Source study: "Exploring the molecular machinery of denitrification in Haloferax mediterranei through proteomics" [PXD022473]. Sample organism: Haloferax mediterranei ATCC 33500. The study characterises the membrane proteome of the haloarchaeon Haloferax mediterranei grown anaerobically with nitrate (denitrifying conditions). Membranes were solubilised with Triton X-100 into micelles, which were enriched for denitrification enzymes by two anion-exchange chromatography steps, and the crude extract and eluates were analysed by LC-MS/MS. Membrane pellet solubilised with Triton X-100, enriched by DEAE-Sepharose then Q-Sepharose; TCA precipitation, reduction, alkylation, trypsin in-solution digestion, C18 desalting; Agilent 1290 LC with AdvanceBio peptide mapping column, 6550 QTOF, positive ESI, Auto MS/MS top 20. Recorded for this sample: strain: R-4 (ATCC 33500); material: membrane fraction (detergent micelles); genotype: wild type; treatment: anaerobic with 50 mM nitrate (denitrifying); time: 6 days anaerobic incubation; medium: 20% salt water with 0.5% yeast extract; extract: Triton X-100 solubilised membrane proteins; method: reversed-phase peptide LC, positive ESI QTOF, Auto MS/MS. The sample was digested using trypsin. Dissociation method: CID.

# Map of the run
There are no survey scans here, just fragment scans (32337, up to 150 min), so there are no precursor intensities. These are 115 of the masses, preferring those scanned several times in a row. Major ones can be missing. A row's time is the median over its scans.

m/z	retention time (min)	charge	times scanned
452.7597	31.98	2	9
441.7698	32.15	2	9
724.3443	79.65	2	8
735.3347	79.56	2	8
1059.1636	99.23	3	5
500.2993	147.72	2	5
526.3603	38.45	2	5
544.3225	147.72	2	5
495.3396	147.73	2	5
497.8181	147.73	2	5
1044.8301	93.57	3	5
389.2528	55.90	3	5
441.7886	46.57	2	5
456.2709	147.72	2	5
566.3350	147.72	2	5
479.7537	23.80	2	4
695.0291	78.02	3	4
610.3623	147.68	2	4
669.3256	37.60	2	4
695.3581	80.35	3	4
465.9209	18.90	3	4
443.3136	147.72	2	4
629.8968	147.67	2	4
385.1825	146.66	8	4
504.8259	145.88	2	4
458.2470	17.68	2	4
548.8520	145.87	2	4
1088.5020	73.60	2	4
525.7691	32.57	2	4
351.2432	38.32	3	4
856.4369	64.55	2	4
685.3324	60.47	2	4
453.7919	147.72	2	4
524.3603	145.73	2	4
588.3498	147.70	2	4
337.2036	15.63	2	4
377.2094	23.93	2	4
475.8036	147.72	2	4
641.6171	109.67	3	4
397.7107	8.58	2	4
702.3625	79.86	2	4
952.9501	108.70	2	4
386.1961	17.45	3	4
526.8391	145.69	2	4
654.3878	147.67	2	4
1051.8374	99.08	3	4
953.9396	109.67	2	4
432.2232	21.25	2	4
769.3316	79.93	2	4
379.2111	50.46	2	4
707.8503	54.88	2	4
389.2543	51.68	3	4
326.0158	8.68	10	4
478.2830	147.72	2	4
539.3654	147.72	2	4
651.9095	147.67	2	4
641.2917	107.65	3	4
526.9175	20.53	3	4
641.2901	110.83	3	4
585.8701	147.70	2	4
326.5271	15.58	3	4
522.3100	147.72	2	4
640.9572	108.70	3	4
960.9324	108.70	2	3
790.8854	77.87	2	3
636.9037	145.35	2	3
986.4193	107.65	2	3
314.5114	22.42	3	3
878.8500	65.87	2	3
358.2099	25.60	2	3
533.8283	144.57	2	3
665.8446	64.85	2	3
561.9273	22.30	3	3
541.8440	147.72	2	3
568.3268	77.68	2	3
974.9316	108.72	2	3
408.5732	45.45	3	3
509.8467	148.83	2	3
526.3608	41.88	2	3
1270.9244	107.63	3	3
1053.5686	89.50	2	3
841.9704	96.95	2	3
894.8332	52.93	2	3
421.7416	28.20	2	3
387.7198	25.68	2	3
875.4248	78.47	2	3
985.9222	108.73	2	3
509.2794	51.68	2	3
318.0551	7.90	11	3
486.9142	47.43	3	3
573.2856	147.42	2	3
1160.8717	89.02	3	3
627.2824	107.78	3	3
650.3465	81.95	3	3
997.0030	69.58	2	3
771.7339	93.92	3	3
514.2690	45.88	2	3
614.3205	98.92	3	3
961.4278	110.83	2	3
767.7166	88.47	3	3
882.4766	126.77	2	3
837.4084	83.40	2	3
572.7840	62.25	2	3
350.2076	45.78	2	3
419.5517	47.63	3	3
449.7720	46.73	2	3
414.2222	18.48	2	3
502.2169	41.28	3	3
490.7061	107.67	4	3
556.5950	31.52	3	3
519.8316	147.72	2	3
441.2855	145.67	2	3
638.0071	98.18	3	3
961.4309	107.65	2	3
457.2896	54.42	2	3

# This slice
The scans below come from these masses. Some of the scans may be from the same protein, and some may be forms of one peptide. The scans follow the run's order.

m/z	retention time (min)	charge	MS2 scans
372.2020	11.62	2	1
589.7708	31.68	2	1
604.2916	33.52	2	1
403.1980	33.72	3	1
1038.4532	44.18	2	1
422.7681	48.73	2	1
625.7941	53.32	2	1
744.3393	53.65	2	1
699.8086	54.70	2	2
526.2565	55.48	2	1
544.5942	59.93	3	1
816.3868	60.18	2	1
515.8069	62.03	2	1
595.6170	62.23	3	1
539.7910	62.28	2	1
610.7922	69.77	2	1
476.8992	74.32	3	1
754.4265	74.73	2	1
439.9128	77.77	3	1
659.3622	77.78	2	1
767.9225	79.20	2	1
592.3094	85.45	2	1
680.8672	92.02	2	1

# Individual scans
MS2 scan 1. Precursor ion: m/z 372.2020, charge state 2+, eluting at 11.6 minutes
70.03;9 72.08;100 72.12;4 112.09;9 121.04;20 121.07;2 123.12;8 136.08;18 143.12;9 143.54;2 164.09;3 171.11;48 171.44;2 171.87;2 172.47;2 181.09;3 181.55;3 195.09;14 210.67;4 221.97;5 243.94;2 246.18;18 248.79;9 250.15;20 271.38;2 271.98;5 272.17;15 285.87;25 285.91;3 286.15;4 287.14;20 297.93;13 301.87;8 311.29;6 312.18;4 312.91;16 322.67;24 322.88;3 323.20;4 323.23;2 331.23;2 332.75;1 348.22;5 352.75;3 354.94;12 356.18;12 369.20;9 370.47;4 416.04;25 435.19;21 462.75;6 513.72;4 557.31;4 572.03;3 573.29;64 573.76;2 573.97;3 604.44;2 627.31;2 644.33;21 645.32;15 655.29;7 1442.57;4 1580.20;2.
Annotated peaks: 72.08 is Imm-V, 573.29 is y5, 171.11 is b2, 322.67 is y6++, 644.33 is y6, 287.14 is y5++, 195.09 is internal-GH, 369.20 is y3, 112.09 is Imm-R-NH3, 143.12 is a2, 312.18 is y2, 627.31 is y6-NH3
Possible peptides:
  VAGFGHR, 75%
Source protein: Citrate synthase (citZ, I3R1Q7), if the peptide is right

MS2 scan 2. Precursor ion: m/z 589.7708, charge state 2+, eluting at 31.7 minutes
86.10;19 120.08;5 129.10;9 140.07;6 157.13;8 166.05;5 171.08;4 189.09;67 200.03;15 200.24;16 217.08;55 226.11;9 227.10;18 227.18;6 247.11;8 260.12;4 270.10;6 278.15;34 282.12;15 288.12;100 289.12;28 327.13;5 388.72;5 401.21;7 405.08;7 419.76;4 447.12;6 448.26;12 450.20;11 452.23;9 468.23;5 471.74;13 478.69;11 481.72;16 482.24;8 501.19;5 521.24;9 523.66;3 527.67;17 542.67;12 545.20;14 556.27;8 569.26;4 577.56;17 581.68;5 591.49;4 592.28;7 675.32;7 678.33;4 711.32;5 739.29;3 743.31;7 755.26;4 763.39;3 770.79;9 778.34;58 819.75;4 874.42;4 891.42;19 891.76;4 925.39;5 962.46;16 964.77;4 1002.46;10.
Annotated peaks: 288.12 is b3, 189.09 is a2, 778.34 is y8, 217.08 is b2, 278.15 is y2, 86.10 is Imm-L/I, 891.42 is y9, 962.46 is y10, 450.20 is y4, 129.10 is y1-H2O, 521.24 is y5, 592.28 is y6, 401.21 is b4, 711.32 is b8-H2O, 569.26 is b6-H2O, 260.12 is a3
Possible peptides:
  SEALGEAAGDMK, 99%
Source protein: Citrate synthase (citZ, I3R1Q7)

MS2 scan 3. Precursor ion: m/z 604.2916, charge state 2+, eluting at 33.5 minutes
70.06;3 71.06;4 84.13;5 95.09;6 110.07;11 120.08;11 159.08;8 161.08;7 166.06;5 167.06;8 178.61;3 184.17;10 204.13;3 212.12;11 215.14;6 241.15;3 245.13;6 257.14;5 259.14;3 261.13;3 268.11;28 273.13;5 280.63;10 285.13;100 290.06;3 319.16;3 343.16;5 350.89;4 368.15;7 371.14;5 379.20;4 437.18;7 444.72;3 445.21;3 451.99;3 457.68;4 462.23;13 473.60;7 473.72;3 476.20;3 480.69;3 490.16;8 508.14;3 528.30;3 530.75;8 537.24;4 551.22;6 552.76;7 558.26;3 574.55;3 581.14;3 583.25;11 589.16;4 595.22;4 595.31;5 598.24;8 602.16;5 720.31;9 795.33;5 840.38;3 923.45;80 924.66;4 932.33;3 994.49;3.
Annotated peaks: 285.13 is b2, 923.45 is y9, 462.23 is y9++, 110.07 is Imm-H, 120.08 is Imm-F, 530.75 is y10++, 257.14 is a2, 204.13 is y2, 261.13 is y5++, 319.16 is y3, 70.06 is Imm-P, 445.21 is b8++
Possible peptides:
  FHPFGTTTDGK, 85%
Source protein: ABC transporter permease (oppC, I3R0P4)

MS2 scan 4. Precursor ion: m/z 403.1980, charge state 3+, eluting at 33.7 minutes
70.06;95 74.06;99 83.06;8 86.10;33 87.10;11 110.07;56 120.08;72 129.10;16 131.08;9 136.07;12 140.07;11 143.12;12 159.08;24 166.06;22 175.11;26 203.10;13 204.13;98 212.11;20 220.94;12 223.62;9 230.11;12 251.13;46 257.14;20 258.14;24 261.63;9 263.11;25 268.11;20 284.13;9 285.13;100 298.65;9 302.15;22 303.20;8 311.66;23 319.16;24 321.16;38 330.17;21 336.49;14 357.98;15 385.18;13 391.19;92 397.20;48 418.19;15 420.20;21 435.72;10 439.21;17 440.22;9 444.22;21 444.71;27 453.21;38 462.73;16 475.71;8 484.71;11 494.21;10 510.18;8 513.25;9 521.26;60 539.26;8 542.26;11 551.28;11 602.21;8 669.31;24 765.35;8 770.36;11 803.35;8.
Same neutral mass as scan 3, at another charge and at about the same time. Recurring here: that scan's b2, y2 and y3.
Annotated peaks: 285.13 is b2, 74.06 is y1++, 204.13 is y2, 70.06 is Imm-P, 120.08 is Imm-F, 521.26 is y5, 110.07 is Imm-H, 397.20 is precursor-H2O+++, 453.21 is y9-H2O++, 669.31 is b6-H2O, 319.16 is y3, 311.66 is y6++, 302.15 is internal-PFG, 420.20 is y4, 257.14 is a2, 439.21 is internal-HPFG, 129.10 is y1-H2O, 770.36 is b7-H2O
Possible peptides:
  FHPFGTTTDGK, 99%
Source protein: ABC transporter permease (oppC, I3R0P4)

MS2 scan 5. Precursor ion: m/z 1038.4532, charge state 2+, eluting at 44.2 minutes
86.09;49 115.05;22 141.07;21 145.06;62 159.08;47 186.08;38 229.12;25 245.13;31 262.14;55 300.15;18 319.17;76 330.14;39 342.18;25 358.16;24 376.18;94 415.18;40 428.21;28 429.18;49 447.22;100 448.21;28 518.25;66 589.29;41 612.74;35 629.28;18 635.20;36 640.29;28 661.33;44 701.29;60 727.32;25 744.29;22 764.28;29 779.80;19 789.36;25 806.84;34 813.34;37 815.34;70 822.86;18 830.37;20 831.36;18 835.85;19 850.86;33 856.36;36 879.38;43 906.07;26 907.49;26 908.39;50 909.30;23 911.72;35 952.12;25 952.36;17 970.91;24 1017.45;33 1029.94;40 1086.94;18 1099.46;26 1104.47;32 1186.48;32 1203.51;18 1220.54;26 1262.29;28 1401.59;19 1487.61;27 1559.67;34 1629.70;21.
Annotated peaks: 447.22 is y6, 376.18 is y5, 319.17 is y4, 518.25 is y7, 262.14 is y3, 86.09 is Imm-L/I, 159.08 is a2, 589.29 is y8, 415.18 is b4, 1029.94 is precursor-NH3++, 856.36 is b8, 1186.48 is b12, 640.29 is b6, 1487.61 is b15, 1220.54 is y15, 1099.46 is b11, 727.32 is b7, 789.36 is y10, 1629.70 is b17, 300.15 is b3
Possible peptides:
  DAIDPQSEGGESTEAAAAGGSGV, 99%
Source protein: ABC transporter permease (oppC, I3R0P4)

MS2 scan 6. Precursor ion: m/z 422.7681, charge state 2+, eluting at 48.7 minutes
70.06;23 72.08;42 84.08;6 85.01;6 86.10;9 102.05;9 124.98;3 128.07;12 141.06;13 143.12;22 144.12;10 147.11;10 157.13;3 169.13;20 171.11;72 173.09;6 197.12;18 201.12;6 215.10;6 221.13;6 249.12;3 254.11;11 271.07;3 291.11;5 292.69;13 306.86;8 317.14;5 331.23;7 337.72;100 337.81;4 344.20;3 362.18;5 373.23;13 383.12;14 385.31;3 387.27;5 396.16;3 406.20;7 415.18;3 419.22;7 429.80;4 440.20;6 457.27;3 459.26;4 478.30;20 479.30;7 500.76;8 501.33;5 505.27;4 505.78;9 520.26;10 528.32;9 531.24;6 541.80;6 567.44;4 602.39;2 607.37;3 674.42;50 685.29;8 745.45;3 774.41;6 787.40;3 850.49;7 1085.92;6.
Annotated peaks: none
Possible peptides: no peptide assigned

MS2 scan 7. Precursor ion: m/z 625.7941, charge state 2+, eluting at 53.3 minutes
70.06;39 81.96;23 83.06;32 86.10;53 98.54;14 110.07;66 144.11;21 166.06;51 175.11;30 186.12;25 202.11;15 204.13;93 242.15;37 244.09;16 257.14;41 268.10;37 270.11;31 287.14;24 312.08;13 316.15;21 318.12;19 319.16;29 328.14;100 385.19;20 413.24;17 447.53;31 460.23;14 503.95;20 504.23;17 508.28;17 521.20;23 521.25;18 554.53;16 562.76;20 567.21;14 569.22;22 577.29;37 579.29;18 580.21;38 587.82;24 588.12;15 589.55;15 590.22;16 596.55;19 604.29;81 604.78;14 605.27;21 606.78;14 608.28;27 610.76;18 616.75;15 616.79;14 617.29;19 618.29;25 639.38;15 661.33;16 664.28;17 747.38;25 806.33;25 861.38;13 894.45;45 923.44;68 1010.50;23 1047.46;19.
Annotated peaks: none
Possible peptides: none found

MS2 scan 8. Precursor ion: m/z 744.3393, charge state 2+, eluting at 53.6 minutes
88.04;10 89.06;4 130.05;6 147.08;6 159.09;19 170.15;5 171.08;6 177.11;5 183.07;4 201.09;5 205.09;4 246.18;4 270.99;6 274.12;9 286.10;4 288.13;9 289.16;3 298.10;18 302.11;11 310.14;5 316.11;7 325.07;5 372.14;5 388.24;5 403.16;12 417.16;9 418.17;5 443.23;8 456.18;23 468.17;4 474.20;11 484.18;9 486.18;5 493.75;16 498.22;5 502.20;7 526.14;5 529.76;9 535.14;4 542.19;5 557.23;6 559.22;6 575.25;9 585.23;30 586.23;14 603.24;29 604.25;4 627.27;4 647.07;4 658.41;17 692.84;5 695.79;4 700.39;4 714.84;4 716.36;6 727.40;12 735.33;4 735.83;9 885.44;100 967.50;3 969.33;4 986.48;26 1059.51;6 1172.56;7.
Annotated peaks: 885.44 is y8, 585.23 is b5-H2O, 603.24 is b5, 986.48 is y9, 159.09 is Imm-W, 298.10 is b3-H2O, 493.75 is y9++, 403.16 is internal-DWT, 302.11 is internal-DW, 88.04 is Imm-D, 735.83 is precursor-NH3++, 288.13 is internal-WT, 484.18 is b4-H2O, 575.25 is a5, 443.23 is y8++, 502.20 is b4, 1172.56 is y10, 388.24 is y3, 201.09 is b2, 498.22 is internal-PGDDI, 183.07 is b2-H2O, 735.33 is precursor-H2O++, 289.16 is y2
Possible peptides:
  EADWTPGDDIVNR, 99%
Source protein: ABC transporter permease (oppC, I3R0P4)

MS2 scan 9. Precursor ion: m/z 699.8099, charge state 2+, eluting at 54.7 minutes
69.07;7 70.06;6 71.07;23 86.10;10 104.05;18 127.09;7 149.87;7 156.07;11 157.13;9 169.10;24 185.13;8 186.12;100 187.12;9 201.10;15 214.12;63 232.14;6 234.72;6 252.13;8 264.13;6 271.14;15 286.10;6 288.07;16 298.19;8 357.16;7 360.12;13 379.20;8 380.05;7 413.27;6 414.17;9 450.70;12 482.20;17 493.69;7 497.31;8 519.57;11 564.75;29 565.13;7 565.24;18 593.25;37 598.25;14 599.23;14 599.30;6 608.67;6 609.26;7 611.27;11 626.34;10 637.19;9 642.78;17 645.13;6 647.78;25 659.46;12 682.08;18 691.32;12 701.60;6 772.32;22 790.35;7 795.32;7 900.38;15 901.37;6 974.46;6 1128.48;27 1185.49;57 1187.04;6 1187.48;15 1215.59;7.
Annotated peaks: 186.12 is a2, 214.12 is b2, 1185.49 is y10, 593.25 is y10++, 564.75 is y9++, 1128.48 is y9, 772.32 is y6, 104.05 is Imm-M, 482.20 is b5-NH3, 642.78 is y11++, 271.14 is b3, 900.38 is y7, 450.70 is y7++, 379.20 is y3, 790.35 is b7, 609.26 is y5, 232.14 is y2, 70.06 is Imm-P
Possible peptides:
  NVGPMQYDDFGR, 99%
Source protein: ABC transporter permease (oppC, I3R0P4)

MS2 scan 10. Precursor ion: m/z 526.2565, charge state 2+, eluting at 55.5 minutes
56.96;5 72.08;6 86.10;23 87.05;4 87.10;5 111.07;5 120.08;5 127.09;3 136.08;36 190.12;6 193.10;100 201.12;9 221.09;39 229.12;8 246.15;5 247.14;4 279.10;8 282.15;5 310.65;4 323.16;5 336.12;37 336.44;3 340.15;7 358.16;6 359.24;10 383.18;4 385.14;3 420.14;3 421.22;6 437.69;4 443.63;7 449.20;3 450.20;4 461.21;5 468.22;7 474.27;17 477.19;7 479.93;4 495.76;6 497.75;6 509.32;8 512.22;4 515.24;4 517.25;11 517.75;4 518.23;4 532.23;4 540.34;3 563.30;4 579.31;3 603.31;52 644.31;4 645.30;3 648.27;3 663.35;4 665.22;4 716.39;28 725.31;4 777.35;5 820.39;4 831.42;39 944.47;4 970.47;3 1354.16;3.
Annotated peaks: 193.10 is a2, 603.31 is y5, 221.09 is b2, 831.42 is y7, 336.12 is b3, 136.08 is Imm-Y, 716.39 is y6, 86.10 is Imm-L/I, 474.27 is y4, 517.25 is precursor-H2O++, 359.24 is y3, 201.12 is internal-DI-CO, 279.10 is internal-YD, 229.12 is internal-DI, 340.15 is internal-DIE-H2O, 358.16 is internal-DIE, 497.75 is y8++, 517.75 is precursor-NH3++, 449.20 is b4
Possible peptides:
  GYDIEDLAR, 99%
Source protein: Citrate synthase (citZ, I3R1Q7)

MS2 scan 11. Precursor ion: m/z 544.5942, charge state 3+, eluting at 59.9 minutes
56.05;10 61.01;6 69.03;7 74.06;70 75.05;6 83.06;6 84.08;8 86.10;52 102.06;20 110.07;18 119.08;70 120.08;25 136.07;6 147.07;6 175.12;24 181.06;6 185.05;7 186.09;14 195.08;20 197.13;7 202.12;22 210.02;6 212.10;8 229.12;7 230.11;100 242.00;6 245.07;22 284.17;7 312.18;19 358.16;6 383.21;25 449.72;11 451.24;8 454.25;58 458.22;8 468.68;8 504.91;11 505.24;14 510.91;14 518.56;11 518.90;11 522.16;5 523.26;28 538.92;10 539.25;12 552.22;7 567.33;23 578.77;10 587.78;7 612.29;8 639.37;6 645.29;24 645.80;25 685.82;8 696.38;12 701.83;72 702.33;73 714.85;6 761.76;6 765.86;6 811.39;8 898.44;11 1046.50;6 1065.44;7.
Annotated peaks: 230.11 is b2, 702.33 is y12++ M+1, 701.83 is y12++, 74.06 is a1, 454.25 is y4, 86.10 is Imm-L/I, 523.26 is y9++, 645.80 is y11++ M+1, 383.21 is y3, 120.08 is Imm-F, 645.29 is y11++, 175.12 is y1, 567.33 is y5, 245.07 is internal-DE, 202.12 is a2, 102.06 is Imm-E, 312.18 is y2, 110.07 is Imm-H, 510.91 is y13+++, 696.38 is y6, 539.25 is precursor-NH3+++ M+1, 449.72 is y8++, 898.44 is y8, 578.77 is y10-H2O++, 538.92 is precursor-NH3+++, 458.22 is b4, 212.10 is b2-H2O, 587.78 is y10++, 1065.44 is b9, 284.17 is y5++, 765.86 is y13++, 358.16 is internal-LDE
Possible peptides:
  TQLDEFSDELAAHR, 99%
Source protein: Citrate synthase (citZ, I3R1Q7)

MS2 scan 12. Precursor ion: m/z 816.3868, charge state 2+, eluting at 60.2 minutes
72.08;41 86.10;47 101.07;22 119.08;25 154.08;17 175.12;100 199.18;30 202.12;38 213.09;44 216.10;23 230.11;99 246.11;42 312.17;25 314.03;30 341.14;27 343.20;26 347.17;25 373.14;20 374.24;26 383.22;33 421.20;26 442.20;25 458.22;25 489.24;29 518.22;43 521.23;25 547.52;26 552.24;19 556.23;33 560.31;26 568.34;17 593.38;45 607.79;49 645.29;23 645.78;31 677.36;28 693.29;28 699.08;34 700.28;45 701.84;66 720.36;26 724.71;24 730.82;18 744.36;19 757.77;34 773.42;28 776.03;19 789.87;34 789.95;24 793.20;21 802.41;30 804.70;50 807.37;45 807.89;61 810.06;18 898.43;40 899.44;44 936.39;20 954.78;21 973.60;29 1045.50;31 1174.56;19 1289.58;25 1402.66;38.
The same neutral mass as scan 11, at another charge and at about the same time. The peaks in common include scan 11's b2, b4, y1, y3, y8, y11++ and y12++.
Annotated peaks: 175.12 is y1, 230.11 is b2, 701.84 is y12++, 86.10 is Imm-L/I, 807.37 is precursor-H2O++, 213.09 is b2-NH3, 899.44 is y8 M+1, 898.43 is y8, 1402.66 is y12, 202.12 is a2, 383.22 is y3, 645.78 is y11++ M+1, 1045.50 is y9, 343.20 is b3, 458.22 is b4, 1289.58 is y11, 645.29 is y11++, 101.07 is Imm-Q, 936.39 is b8, 1174.56 is y10
Possible peptides:
  TQLDEFSDELAAHR, 99%
Source protein: Citrate synthase (citZ, I3R1Q7)

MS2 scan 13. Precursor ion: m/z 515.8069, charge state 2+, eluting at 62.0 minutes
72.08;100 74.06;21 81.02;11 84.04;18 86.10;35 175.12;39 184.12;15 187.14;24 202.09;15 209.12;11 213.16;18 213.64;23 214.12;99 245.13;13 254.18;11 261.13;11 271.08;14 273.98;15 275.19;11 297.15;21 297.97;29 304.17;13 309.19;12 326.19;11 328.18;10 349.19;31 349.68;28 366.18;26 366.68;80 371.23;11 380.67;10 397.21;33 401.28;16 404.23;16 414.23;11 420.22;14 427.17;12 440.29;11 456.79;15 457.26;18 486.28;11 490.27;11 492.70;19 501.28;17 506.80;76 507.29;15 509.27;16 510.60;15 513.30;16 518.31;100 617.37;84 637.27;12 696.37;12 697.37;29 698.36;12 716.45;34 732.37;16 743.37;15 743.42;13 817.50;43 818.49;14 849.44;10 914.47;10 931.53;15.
Annotated peaks: 72.08 is Imm-V, 518.31 is y4, 214.12 is b2, 617.37 is y5, 506.80 is precursor-H2O++, 817.50 is y7, 175.12 is y1, 716.45 is y6, 397.21 is b4-NH3, 74.06 is Imm-T, 297.15 is b3-H2O, 457.26 is y8-H2O++, 501.28 is y4-NH3, 513.30 is b5, 404.23 is y3-NH3, 507.29 is precursor-NH3++, 931.53 is y8, 245.13 is internal-PF, 309.19 is y5++, 414.23 is b4
Possible peptides:
  VNTVVPFVR, 99%
Source protein: YdbS-like PH domain-containing protein (C439_05715, M0J3E3)

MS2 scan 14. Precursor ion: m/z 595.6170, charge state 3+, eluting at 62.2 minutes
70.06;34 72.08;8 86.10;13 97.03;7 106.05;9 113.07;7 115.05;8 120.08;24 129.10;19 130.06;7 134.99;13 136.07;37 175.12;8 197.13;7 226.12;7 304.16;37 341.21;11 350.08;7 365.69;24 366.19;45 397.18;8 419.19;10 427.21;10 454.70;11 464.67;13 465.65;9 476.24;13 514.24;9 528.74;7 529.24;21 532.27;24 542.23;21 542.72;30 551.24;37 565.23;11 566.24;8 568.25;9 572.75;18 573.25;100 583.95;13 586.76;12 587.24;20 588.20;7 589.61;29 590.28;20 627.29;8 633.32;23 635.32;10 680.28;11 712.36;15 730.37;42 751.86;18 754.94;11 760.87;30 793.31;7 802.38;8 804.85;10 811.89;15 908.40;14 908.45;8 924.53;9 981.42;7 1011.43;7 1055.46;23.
Annotated peaks: 730.37 is y6, 136.07 is Imm-Y, 304.16 is y2, 70.06 is Imm-P, 760.87 is y13++, 589.61 is precursor-H2O+++, 532.27 is y4, 365.69 is y6++, 120.08 is Imm-F, 633.32 is y5, 1055.46 is b9, 751.86 is y13-H2O++, 712.36 is y6-H2O, 908.40 is b8, 86.10 is Imm-L/I, 680.28 is b6, 454.70 is b8++, 419.19 is y3, 568.25 is b10-NH3++, 802.38 is y14-H2O++, 175.12 is y1, 627.29 is b11++
Possible peptides:
  YTGDKDLDFPTLDER, 99%
Source protein: Citrate synthase (citZ, I3R1Q7)

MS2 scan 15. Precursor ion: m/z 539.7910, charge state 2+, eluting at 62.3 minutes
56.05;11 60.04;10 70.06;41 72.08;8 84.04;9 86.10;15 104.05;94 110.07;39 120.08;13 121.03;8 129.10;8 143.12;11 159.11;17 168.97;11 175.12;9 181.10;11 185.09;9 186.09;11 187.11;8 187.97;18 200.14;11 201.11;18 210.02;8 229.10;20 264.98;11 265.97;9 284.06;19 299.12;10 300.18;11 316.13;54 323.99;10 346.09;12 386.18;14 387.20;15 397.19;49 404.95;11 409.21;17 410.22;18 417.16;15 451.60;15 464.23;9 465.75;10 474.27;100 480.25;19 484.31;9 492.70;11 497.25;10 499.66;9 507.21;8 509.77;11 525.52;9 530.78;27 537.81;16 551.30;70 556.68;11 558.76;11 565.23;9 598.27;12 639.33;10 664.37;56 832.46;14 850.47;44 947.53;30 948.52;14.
Annotated peaks: 474.27 is y9++, 104.05 is Imm-M, 551.30 is y5, 664.37 is y6, 316.13 is b3, 397.19 is b4-H2O, 850.47 is y8, 70.06 is Imm-P, 947.53 is y9, 530.78 is precursor-H2O++, 229.10 is b2, 480.25 is y4, 159.11 is internal-SV-CO, 86.10 is Imm-L/I, 832.46 is y8-H2O, 465.75 is y9-NH3++, 60.04 is Imm-S, 175.12 is y1, 185.09 is internal-PS, 187.11 is internal-SV, 72.08 is Imm-V
Possible peptides:
  MPSVLAAYAR, 99%
Source protein: Citrate synthase (citZ, I3R1Q7)

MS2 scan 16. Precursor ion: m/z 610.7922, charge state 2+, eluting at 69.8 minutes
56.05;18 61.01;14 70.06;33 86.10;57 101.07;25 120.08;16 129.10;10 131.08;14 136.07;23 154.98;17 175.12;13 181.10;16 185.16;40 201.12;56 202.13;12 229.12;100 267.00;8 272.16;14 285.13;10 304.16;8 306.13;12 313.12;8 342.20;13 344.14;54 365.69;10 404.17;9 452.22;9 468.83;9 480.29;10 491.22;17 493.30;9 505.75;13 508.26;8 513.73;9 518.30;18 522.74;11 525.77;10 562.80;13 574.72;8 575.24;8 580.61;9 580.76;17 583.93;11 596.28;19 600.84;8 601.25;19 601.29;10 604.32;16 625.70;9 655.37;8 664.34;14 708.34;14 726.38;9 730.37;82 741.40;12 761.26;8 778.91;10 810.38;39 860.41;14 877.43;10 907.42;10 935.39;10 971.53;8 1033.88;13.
Compared with scan 14, the neutral mass is about 564.26 Da lighter. The peaks in common include scan 14's y1, y2, y6 and y6++. Moved by the same mass: that scan's b8 to 344.14 (b3 here).
Annotated peaks: 229.12 is b2, 730.37 is y6, 86.10 is Imm-L/I, 201.12 is a2, 344.14 is b3, 70.06 is Imm-P, 491.22 is b4, 120.08 is Imm-F, 860.41 is y7-NH3, 175.12 is y1, 202.13 is a2 M+1, 877.43 is y7, 365.69 is y6++, 304.16 is y2
Possible peptides:
  DLDFPTLDER, 99%
Source protein: Citrate synthase (citZ, I3R1Q7)

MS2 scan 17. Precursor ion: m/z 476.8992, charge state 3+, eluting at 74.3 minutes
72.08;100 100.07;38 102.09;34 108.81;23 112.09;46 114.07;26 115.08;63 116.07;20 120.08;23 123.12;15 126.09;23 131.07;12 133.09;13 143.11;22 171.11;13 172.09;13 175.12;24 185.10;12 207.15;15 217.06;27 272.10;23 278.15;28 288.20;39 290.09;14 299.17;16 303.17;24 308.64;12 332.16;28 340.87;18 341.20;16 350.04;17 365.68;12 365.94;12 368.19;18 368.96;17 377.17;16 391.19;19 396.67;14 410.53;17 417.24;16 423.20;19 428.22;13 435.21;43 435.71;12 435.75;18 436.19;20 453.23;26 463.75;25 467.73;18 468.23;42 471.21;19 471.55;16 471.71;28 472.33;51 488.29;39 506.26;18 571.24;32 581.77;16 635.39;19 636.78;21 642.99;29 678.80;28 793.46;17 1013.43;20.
Annotated peaks: none
Possible peptides: no reliable match

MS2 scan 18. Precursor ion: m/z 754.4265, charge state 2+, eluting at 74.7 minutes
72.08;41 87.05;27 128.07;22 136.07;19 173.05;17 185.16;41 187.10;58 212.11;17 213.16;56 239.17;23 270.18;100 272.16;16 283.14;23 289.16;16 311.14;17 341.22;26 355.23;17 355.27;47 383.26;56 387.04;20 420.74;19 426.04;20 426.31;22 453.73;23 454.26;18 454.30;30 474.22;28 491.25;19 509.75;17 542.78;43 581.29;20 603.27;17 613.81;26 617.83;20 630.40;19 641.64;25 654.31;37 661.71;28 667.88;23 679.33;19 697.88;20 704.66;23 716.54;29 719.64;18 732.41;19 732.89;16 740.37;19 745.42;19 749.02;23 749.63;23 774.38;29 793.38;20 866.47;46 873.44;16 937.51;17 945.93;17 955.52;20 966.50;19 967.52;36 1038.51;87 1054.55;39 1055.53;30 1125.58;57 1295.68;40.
Annotated peaks: 270.18 is b3, 1125.58 is y11, 383.26 is b4, 213.16 is b2, 355.27 is a4, 866.47 is y8, 72.08 is Imm-V, 185.16 is a2, 1295.68 is y13, 1054.55 is y10, 654.31 is y6, 967.52 is y9, 454.30 is b5, 474.22 is y5-NH3, 426.31 is a5, 697.88 is y14++, 745.42 is precursor-H2O++, 491.25 is y5, 136.07 is Imm-Y, 272.16 is internal-LAS
Possible peptides:
  LVGLASTIVYTAGSR, 99%
Source protein: YdbS-like PH domain-containing protein (C439_05715, M0J3E3)

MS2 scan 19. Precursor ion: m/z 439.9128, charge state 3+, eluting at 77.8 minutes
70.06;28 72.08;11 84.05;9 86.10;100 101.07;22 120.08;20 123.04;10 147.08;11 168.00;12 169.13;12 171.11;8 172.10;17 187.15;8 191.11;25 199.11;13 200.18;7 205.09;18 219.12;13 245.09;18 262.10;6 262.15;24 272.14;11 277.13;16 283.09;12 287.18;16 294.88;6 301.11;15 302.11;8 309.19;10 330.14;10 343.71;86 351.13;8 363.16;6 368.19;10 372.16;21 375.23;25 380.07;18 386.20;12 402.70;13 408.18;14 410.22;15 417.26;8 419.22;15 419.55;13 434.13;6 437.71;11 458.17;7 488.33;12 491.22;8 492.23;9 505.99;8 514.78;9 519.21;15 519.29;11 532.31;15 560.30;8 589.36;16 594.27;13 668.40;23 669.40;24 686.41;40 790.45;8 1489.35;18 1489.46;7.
Annotated peaks: 86.10 is Imm-L/I, 343.71 is y6++, 686.41 is y6, 70.06 is Imm-P, 375.23 is y3, 191.11 is a2, 262.15 is y2, 668.40 is y6-H2O, 101.07 is Imm-Q, 120.08 is Imm-F, 589.36 is y5, 301.11 is internal-GDQ, 519.21 is b5, 199.11 is internal-PT, 219.12 is b2
Possible peptides:
  AFGDQIPTLLSR, 99%
Source protein: ABC transporter permease (oppC, I3R0P4)

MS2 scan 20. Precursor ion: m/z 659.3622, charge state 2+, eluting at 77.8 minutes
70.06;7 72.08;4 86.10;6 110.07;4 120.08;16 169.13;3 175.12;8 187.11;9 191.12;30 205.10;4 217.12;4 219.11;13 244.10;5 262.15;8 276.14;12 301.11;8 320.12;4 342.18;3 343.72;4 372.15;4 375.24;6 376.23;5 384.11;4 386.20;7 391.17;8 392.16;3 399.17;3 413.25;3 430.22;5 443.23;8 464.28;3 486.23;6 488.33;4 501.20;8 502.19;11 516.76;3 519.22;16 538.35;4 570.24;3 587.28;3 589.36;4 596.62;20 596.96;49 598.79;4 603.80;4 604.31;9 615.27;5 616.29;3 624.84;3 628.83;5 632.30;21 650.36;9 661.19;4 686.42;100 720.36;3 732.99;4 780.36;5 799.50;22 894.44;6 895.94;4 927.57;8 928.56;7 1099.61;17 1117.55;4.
The same neutral mass as scan 19, in a different charge state and at about the same time. Shared peaks include that scan's b2, b5, y2, y3, y5, y6 and y6++.
Annotated peaks: 686.42 is y6, 191.12 is a2, 799.50 is y7, 632.30 is b6, 1099.61 is y10, 519.22 is b5, 120.08 is Imm-F, 219.11 is b2, 502.19 is b5-NH3, 650.36 is precursor-H2O++, 604.31 is a6, 262.15 is y2, 175.12 is y1, 927.57 is y8, 391.17 is b4, 501.20 is b5-H2O, 70.06 is Imm-P, 375.24 is y3, 86.10 is Imm-L/I, 615.27 is b6-NH3, 343.72 is y6++, 205.10 is internal-FG, 589.36 is y5, 488.33 is y4, 464.28 is y8++
Possible peptides:
  AFGDQIPTLLSR, 99%
Source protein: ABC transporter permease (oppC, I3R0P4)

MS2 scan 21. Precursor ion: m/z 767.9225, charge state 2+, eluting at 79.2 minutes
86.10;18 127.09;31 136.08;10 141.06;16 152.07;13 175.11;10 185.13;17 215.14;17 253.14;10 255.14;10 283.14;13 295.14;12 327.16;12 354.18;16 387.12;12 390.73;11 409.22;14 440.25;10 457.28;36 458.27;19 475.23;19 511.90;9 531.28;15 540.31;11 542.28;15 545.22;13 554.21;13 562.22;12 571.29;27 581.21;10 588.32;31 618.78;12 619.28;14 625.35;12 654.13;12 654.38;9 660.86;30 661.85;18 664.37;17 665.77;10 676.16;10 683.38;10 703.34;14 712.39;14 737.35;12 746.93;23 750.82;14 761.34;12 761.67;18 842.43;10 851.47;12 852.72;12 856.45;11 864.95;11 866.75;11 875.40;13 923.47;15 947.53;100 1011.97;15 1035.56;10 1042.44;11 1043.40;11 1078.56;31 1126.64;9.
Annotated peaks: 947.53 is y9, 457.28 is b4, 588.32 is b5, 1078.56 is y10, 660.86 is y12++, 571.29 is b5-NH3, 475.23 is internal-TAK(+43.01)M, 86.10 is Imm-L/I, 664.37 is y6, 215.14 is b2, 531.28 is y10-NH3++, 409.22 is y3, 625.35 is y11++, 440.25 is b4-NH3, 136.08 is Imm-Y, 1126.64 is b11
Possible peptides:
  ITAK(+43.01)MPSVLAAYAR, 40%
Source protein: Citrate synthase (citZ, I3R1Q7), if the peptide is right

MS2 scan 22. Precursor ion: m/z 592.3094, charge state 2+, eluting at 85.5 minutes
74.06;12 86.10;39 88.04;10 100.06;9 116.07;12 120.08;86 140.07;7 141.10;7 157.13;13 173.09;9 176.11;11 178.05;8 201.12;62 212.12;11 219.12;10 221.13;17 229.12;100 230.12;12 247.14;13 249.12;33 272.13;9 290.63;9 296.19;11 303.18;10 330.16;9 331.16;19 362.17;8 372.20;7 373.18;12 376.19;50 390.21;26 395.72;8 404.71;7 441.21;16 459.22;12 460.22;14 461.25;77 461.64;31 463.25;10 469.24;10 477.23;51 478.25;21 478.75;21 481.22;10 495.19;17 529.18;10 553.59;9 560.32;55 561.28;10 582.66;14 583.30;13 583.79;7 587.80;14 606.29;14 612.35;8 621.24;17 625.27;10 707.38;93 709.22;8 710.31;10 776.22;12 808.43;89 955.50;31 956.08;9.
Annotated peaks: 229.12 is b2, 707.38 is y7, 808.43 is y8, 120.08 is Imm-F, 461.25 is y5, 201.12 is a2, 560.32 is y6, 477.23 is b4, 376.19 is b3, 86.10 is Imm-L/I, 249.12 is internal-FT, 955.50 is y9, 390.21 is y4, 478.75 is y9++ M+1, 478.25 is y9++, 221.13 is internal-FT-CO, 606.29 is b5-H2O, 247.14 is internal-FV, 583.30 is precursor-H2O++, 459.22 is b4-H2O, 373.18 is y4-NH3, 74.06 is Imm-T, 303.18 is y3, 469.24 is y9-H2O++, 88.04 is a1, 395.72 is y8-H2O++, 583.79 is precursor-NH3++, 372.20 is y4-H2O, 404.71 is y8++
Possible peptides:
  DLFTFVASGAR, 99%
Source protein: ABC transporter permease (oppC, I3R0P4)

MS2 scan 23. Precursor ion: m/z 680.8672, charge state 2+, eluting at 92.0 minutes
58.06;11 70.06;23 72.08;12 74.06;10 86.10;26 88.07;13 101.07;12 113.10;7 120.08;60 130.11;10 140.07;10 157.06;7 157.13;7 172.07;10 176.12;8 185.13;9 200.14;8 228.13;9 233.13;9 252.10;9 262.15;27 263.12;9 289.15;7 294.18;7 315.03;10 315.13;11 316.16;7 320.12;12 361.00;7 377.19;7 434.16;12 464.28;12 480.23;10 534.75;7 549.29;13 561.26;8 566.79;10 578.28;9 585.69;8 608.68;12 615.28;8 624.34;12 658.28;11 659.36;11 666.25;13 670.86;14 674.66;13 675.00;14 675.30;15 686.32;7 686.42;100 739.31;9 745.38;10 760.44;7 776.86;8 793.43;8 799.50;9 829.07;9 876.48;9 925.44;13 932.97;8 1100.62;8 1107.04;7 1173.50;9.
Annotated peaks: 686.42 is y6, 120.08 is Imm-F, 262.15 is y2, 86.10 is Imm-L/I, 70.06 is Imm-P, 675.30 is b6, 464.28 is y8++, 101.07 is Imm-Q, 434.16 is b4, 320.12 is internal-FGD, 658.28 is b6-NH3, 799.50 is y7
Possible peptides:
  (+43.01)-AFGDQIPTLLSR, 35%
Source protein: ABC transporter permease (oppC, I3R0P4), if the peptide is right

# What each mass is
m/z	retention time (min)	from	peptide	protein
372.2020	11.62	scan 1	VAGFGHR (uncertain)	citZ, if the peptide is right
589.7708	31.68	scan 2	SEALGEAAGDMK	citZ
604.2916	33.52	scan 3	FHPFGTTTDGK	oppC
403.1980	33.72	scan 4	FHPFGTTTDGK	oppC
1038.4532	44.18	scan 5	DAIDPQSEGGESTEAAAAGGSGV	oppC
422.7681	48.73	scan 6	no label	-
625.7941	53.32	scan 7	no label	-
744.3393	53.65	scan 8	EADWTPGDDIVNR	oppC
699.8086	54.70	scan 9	NVGPMQYDDFGR	oppC
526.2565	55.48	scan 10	GYDIEDLAR	citZ
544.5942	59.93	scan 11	TQLDEFSDELAAHR	citZ
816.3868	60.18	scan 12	TQLDEFSDELAAHR	citZ
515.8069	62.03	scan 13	VNTVVPFVR	YdbS-like PH domain-containing protein (M0J3E3)
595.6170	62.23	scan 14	YTGDKDLDFPTLDER	citZ
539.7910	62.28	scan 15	MPSVLAAYAR	citZ
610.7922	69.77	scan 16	DLDFPTLDER	citZ
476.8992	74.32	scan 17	no label	-
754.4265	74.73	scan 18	LVGLASTIVYTAGSR	YdbS-like PH domain-containing protein (M0J3E3)
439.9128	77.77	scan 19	AFGDQIPTLLSR	oppC
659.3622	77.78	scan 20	AFGDQIPTLLSR	oppC
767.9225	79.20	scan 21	ITAK(+43.01)MPSVLAAYAR (only a guess)	citZ, if the peptide is right
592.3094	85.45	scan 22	DLFTFVASGAR	oppC
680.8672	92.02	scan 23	(+43.01)-AFGDQIPTLLSR (only a guess)	oppC, if the peptide is right

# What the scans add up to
- Scans 2, 10, 11, 12, 14, 15 and 16: 6 peptides of Citrate synthase (citZ, I3R1Q7). These scans cover residues 33-41, 61-74, 134-143, 282-293 and 365-379 of its 379 residues. Scans 1 and 21 may belong here too.
- Scans 3, 4, 5, 8, 9, 19, 20 and 22: 6 peptides of ABC transporter permease (oppC, I3R0P4). These scans cover residues 66-77, 135-147, 222-255 and 457-479 of its 479 residues. Scan 23 may belong here too.
- Scans 13 and 18: 2 peptides of YdbS-like PH domain-containing protein (C439_05715, M0J3E3). These scans cover residues 86-94 and 108-122 of its 156 residues.